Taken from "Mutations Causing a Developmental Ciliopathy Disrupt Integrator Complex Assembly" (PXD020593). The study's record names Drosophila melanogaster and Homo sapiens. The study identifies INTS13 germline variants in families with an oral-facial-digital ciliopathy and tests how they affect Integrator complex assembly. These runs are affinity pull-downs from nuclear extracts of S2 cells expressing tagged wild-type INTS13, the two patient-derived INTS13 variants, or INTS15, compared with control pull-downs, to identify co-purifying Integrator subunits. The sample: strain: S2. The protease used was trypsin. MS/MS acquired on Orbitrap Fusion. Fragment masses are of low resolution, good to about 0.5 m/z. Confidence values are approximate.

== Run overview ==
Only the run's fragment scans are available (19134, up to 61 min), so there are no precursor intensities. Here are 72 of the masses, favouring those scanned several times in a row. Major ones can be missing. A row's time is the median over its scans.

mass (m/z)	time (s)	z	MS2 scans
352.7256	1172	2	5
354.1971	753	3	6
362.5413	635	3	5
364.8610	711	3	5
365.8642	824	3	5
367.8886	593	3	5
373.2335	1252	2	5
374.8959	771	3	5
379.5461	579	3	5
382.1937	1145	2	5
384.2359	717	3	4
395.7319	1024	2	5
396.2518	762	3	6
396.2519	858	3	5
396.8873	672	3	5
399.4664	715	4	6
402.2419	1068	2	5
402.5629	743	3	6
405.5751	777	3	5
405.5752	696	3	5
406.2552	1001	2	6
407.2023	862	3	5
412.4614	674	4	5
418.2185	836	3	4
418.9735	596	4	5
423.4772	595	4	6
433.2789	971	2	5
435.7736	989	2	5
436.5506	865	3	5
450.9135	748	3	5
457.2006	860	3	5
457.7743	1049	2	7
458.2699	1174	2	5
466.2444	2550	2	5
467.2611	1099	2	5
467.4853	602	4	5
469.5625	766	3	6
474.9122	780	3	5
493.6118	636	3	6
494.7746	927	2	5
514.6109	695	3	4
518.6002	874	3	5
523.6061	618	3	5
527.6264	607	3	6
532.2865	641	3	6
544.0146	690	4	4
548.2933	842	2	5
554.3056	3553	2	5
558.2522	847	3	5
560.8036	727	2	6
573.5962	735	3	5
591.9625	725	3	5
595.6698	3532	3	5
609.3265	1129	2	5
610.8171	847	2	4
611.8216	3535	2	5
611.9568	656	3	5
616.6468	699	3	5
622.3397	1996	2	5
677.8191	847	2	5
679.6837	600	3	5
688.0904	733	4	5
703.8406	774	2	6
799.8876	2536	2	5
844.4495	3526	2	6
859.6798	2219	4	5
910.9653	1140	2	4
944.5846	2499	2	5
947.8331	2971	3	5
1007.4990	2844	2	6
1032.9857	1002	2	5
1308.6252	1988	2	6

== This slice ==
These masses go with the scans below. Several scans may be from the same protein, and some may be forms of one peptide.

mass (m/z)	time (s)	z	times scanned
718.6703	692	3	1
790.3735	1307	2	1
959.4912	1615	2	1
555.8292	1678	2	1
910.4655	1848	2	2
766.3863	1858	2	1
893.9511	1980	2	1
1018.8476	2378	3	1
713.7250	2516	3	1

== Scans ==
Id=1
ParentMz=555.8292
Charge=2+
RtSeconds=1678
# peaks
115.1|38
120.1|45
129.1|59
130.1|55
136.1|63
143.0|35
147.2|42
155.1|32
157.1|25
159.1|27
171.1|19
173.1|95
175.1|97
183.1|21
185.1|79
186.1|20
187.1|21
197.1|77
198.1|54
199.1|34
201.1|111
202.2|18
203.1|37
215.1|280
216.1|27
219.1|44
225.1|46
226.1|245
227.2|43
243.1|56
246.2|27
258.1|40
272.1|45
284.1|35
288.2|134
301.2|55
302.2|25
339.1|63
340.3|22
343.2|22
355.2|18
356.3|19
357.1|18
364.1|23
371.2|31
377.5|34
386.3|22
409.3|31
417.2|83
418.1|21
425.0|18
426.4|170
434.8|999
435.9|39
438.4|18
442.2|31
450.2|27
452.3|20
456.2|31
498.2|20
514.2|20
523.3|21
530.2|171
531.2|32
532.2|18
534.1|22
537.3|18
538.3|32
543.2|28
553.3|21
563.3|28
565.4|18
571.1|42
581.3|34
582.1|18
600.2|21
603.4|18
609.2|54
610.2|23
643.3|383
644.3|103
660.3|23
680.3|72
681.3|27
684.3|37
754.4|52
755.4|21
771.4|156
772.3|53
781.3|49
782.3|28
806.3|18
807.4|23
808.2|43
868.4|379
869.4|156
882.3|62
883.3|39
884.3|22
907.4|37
Fragment matches: 175.1 (y1); 288.2 (y2); 417.2 (y3); 530.2 (y4); 643.3 (y5); 771.4 (y6); 868.4 (y7); 434.8 (y7^2+); 243.1 (b2); 581.3 (b5); 157.1 (y1-H2O); 754.4 (y6-NH3); 225.1 (b2-H2O); 450.2 (b4-H2O); 563.3 (b5-H2O); 215.1 (a2); 418.1 (y3 isotope); 531.2 (y4 isotope); 644.3 (y5 isotope); 755.4 (y6-NH3 isotope); 772.3 (y6 isotope); 869.4 (y7 isotope)
Candidates:
1. ELPQLLELR: very strong

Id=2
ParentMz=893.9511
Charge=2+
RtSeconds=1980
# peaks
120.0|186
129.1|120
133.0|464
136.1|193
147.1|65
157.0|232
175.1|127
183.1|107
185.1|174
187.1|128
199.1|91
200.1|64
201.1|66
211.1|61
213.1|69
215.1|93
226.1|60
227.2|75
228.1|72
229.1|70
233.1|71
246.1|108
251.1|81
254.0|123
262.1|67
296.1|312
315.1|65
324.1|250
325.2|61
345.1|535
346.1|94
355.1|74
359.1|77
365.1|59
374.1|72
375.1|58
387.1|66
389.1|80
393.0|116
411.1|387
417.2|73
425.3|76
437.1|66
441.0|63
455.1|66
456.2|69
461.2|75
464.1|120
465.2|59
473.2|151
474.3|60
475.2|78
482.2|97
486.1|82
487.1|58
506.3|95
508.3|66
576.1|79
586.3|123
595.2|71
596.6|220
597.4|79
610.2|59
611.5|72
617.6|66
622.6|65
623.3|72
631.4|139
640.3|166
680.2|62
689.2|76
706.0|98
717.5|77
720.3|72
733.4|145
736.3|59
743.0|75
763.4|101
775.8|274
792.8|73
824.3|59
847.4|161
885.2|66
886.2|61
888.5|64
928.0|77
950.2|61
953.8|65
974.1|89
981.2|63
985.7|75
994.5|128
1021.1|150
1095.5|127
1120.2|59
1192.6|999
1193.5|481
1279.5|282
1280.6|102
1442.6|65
Fragment matches: 175.1 (y1); 246.1 (y2); 359.1 (y3); 473.2 (y4); 586.3 (y5); 733.4 (y6); 847.4 (y7); 994.5 (y8); 1095.5 (y9); 1192.6 (y10); 1279.5 (y11); 640.3 (y11^2+); 1442.6 (y12); 185.1 (b2); 345.1 (b3); 508.3 (b4); 595.2 (b5); 456.2 (y4-NH3); 631.4 (y11-H2O^2+); 157.0 (a2 or y1-H2O); 120.0 (Imm-F); 136.1 (Imm-Y); 474.3 (y4 isotope); 1193.5 (y10 isotope); 1280.6 (y11 isotope)
Candidates:
1. AIC(+57.02)YSPTFNFLNLAR: very strong

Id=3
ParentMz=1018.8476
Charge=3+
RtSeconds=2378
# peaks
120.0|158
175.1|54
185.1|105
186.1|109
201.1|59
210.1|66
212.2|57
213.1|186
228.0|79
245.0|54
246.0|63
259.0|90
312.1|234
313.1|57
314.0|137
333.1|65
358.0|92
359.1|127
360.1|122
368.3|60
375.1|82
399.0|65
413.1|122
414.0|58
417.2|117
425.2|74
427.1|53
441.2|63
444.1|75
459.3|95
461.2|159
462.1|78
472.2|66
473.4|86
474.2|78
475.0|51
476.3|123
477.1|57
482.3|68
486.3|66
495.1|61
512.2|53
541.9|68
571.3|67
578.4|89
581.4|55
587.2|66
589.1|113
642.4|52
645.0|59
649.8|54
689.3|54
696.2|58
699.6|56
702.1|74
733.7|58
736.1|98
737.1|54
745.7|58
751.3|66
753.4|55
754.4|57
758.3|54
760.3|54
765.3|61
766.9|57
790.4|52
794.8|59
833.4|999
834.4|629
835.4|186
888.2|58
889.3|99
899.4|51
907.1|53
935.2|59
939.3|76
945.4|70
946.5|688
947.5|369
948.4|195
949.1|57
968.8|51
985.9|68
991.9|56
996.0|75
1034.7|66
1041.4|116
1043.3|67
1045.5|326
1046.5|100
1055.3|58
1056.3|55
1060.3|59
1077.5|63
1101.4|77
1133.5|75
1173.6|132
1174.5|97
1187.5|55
Fragment matches: 175.1 (y1); 375.1 (y3); 476.3 (y4); 833.4 (y7); 417.2 (y7^2+); 946.5 (y8); 1045.5 (y9); 1173.6 (y10); 753.4 (y13^2+); 213.1 (b2); 312.1 (b3); 425.2 (b4); 512.2 (b5); 358.0 (y3-NH3); 185.1 (a2); 120.0 (Imm-F); 834.4 (y7 isotope); 947.5 (y8 isotope); 1046.5 (y9 isotope); 1174.5 (y10 isotope)
Candidates:
1. VLVLSSC(+57.02)QGMDTEEFGQQVLPFLTSLR: very strong

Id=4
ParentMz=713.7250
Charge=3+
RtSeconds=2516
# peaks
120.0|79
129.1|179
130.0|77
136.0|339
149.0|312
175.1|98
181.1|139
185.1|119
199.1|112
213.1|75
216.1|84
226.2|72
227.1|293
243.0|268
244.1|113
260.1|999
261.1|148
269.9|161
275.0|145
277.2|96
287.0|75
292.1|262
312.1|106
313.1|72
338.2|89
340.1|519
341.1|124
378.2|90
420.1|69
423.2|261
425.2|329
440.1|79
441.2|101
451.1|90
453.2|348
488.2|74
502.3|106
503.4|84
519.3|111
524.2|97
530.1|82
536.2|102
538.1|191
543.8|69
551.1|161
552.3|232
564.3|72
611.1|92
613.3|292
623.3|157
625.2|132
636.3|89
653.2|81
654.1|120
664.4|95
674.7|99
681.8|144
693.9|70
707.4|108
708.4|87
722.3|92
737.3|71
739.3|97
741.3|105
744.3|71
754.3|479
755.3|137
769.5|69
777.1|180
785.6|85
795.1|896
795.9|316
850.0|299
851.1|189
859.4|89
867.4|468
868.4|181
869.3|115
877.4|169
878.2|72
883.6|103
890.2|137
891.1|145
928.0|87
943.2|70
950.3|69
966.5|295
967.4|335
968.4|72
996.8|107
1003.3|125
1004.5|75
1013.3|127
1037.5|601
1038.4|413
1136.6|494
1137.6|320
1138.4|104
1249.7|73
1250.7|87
Fragment matches: 175.1 (y1); 312.1 (y2); 425.2 (y3); 213.1 (y3^2+); 538.1 (y4); 653.2 (y5); 754.3 (y6); 867.4 (y7); 966.5 (y8); 1037.5 (y9); 519.3 (y9^2+); 1136.6 (y10); 1249.7 (y11); 625.2 (y11^2+); 681.8 (y12^2+); 795.1 (y14^2+); 859.4 (y15^2+); 260.1 (b2); 423.2 (b3); 551.1 (b4); 744.3 (b13^2+); 636.3 (y5-NH3); 243.0 (b2-NH3); 136.0 (Imm-Y); 755.3 (y6 isotope); 868.4 (y7 isotope); 1038.4 (y9 isotope); 1137.6 (y10 isotope)
Candidates:
1. MQYQPELIVAVITDLLHR: very strong

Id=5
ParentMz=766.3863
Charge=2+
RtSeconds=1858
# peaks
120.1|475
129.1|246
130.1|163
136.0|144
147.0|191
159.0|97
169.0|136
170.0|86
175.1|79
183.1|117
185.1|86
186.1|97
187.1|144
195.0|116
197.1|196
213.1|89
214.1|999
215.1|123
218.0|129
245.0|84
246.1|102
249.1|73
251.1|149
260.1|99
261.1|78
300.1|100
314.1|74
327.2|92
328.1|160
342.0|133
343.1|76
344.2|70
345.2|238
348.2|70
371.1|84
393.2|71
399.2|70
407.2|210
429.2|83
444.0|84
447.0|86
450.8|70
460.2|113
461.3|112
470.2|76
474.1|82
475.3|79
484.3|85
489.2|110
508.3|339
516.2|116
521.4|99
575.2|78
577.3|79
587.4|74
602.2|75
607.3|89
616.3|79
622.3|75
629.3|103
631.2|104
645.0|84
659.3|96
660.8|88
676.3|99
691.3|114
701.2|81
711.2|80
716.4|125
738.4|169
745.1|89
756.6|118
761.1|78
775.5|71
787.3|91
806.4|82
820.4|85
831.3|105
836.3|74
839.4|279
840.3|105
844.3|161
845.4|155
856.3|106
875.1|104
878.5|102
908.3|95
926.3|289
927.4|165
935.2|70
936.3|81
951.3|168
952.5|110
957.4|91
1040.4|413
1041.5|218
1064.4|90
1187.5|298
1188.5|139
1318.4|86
Fragment matches: 147.0 (y1); 260.1 (y2); 407.2 (y3); 508.3 (y4); 607.3 (y5); 738.4 (y6); 839.4 (y7); 926.3 (y8); 1040.4 (y9); 1187.5 (y10); 214.1 (b2); 345.2 (b3); 129.1 (y1-H2O); 328.1 (b3-NH3); 474.1 (b4-H2O); 908.3 (b8-NH3); 186.1 (a2); 120.1 (Imm-F); 840.3 (y7 isotope); 927.4 (y8 isotope); 1041.5 (y9 isotope); 1188.5 (y10 isotope)
Candidates:
1. VNMFNSTMVTFLK: very strong

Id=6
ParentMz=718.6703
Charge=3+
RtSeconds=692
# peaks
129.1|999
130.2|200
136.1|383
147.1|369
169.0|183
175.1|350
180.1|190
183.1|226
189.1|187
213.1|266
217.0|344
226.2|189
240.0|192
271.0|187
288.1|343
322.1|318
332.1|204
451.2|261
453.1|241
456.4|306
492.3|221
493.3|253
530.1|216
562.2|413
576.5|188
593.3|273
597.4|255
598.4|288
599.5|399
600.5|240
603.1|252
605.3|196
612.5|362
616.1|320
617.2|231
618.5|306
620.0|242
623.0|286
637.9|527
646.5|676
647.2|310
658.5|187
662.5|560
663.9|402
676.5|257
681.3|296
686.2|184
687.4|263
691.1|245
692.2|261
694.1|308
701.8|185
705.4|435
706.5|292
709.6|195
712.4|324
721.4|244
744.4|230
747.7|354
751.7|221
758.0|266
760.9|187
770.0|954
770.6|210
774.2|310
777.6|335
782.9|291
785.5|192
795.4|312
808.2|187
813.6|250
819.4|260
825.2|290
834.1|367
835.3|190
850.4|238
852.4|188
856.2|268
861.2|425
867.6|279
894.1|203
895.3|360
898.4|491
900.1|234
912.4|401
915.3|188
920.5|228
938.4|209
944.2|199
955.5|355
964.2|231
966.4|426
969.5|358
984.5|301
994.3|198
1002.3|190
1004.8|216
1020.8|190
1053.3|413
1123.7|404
Fragment matches: 175.1 (y1); 322.1 (y2); 451.2 (y3); 226.2 (y3^2+); 694.1 (y5); 808.2 (y6); 895.3 (y7); 966.4 (y8); 1053.3 (y9); 663.9 (y12^2+); 721.4 (y13^2+); 770.0 (y14^2+); 834.1 (y15^2+); 898.4 (y16^2+); 599.5 (y16^3+); 969.5 (y18^2+); 217.0 (b2); 288.1 (b3); 616.1 (b6); 915.3 (b9); 1002.3 (b10); 852.4 (b17^2+)
Candidates:
1. SEAAKEPDSSVSASNKDEFR: very strong

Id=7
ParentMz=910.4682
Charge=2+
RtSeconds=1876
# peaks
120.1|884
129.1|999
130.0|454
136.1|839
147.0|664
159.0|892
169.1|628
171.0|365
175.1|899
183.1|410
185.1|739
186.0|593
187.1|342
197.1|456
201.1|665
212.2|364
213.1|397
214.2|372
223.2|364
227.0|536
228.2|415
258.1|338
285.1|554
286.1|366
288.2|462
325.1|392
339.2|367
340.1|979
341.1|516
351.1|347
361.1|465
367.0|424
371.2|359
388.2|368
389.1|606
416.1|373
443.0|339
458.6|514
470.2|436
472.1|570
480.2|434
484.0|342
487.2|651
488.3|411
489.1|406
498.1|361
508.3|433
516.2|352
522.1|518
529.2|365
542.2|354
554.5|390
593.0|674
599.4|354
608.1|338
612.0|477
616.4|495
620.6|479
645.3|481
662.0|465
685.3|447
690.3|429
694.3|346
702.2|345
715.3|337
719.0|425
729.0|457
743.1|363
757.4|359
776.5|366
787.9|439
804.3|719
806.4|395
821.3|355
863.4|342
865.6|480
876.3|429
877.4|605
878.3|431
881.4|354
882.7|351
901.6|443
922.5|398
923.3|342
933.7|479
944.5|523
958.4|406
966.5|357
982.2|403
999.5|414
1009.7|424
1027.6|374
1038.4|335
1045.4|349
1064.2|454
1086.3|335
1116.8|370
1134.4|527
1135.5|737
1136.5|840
Fragment matches: 147.0 (y1); 389.1 (y3); 876.3 (y7); 171.0 (b2); 285.1 (b3); 416.1 (b4); 715.3 (b7); 944.5 (b9); 1045.4 (b10); 901.6 (parent-H2O^2+)
Candidates:
1. IGNMVSINDTLLC(+57.02)ELK: strong

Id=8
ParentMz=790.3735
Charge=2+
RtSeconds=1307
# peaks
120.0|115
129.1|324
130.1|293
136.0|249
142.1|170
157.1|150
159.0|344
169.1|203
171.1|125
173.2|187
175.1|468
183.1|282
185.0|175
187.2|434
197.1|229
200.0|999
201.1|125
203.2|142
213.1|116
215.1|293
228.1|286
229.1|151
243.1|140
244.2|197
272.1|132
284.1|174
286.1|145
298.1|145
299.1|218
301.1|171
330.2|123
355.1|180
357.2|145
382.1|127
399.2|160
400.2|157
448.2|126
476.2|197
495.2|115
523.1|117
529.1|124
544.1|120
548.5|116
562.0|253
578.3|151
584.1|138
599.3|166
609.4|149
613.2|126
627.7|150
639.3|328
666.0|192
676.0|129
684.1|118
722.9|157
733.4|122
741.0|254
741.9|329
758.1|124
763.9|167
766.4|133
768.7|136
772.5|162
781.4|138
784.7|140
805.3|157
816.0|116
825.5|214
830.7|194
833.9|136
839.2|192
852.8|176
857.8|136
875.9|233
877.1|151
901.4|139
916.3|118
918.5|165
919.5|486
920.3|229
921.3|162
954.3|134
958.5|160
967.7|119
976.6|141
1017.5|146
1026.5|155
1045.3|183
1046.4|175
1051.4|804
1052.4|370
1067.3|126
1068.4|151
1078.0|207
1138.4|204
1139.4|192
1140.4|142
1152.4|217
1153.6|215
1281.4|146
Fragment matches: 175.1 (y1); 476.2 (y3); 639.3 (y4); 839.2 (y6); 954.3 (y7); 1051.4 (y8); 1152.4 (y9); 200.0 (b2); 299.1 (b3); 529.1 (b5); 183.1 (b2-NH3); 781.4 (parent-H2O^2+); 136.0 (Imm-Y); 159.0 (Imm-W); 1052.4 (y8 isotope)
Candidates:
1. AQVETPDTVYWDR: very strong

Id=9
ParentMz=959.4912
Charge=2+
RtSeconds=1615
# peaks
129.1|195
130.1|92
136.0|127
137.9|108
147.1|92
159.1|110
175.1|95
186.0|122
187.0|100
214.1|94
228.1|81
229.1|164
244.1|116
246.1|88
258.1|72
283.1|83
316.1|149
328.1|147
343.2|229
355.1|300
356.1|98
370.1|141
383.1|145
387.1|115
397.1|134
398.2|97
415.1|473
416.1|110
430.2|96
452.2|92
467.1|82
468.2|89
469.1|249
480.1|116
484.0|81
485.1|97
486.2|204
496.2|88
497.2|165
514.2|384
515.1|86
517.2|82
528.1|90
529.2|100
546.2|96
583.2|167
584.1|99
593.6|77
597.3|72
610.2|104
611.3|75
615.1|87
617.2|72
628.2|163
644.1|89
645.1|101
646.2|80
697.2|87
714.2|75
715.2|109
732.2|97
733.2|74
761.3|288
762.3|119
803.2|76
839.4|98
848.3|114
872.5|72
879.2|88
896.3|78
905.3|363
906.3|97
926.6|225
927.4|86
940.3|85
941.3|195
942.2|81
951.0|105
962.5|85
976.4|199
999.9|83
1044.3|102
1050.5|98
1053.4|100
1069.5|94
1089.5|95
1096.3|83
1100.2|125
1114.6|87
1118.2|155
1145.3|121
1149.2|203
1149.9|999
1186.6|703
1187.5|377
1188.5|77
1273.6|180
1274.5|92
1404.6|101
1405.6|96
Fragment matches: 147.1 (y1); 246.1 (y2); 343.2 (y3); 430.2 (y4); 517.2 (y5); 761.3 (y7); 848.3 (y8); 905.3 (y9); 976.4 (y10); 1089.5 (y11); 1186.6 (y12); 593.6 (y12^2+); 1273.6 (y13); 1404.6 (y14); 187.0 (b2); 415.1 (b4); 514.2 (b5); 645.1 (b6); 732.2 (b7); 228.1 (y2-H2O); 229.1 (y2-NH3); 283.1 (b3-H2O); 397.1 (b4-H2O); 496.2 (b5-H2O); 497.2 (b5-NH3); 628.2 (b6-NH3); 714.2 (b7-H2O); 715.2 (b7-NH3); 1053.4 (b11-NH3); 159.1 (a2); 387.1 (a4); 486.2 (a5); 617.2 (a6); 416.1 (b4 isotope); 515.1 (b5 isotope); 762.3 (y7 isotope); 906.3 (y9 isotope); 1187.5 (y12 isotope); 1274.5 (y13 isotope); 1405.6 (y14 isotope)
Candidates:
1. VSNNVMSPLAGSPFSSPVK: very strong

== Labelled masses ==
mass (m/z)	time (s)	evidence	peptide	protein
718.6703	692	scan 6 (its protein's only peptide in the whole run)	SEAAKEPDSSVSASNKDEFR	Uncharacterized protein, isoform C (M9PB41) (rests on one peptide)
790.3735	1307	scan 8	AQVETPDTVYWDR	EG:25E8.3
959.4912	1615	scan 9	VSNNVMSPLAGSPFSSPVK	Ankle2
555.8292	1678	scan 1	ELPQLLELR	LD23158p (Q9VYW5)
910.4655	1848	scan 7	IGNMVSINDTLLC(+57.02)ELK	Ankle2
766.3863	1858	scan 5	VNMFNSTMVTFLK	LD23158p (Q9VYW5)
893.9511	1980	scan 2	AIC(+57.02)YSPTFNFLNLAR	LD23158p (Q9VYW5)
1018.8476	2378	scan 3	VLVLSSC(+57.02)QGMDTEEFGQQVLPFLTSLR	LD23158p (Q9VYW5)
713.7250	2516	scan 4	MQYQPELIVAVITDLLHR	EG:25E8.3

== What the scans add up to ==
- Scans 1, 2, 3 and 5: 4 peptides of LD23158p (Dmel\CG2247, Q9VYW5). These scans cover residues 752-775, 833-859 and 1029-1041 of its 1048 residues.
- Scans 4 and 8: 2 peptides of U3 small nucleolar RNA-associated protein 15 homolog (EG:25E8.3, O46069). These scans cover residues 17-29 and 392-409 of its 535 residues.
- Scans 7 and 9: 2 peptides of Ankyrin repeat and LEM domain-containing protein 2 homolog (Ankle2, Q8MQX9). These scans cover residues 471-489 and 736-751 of its 1174 residues.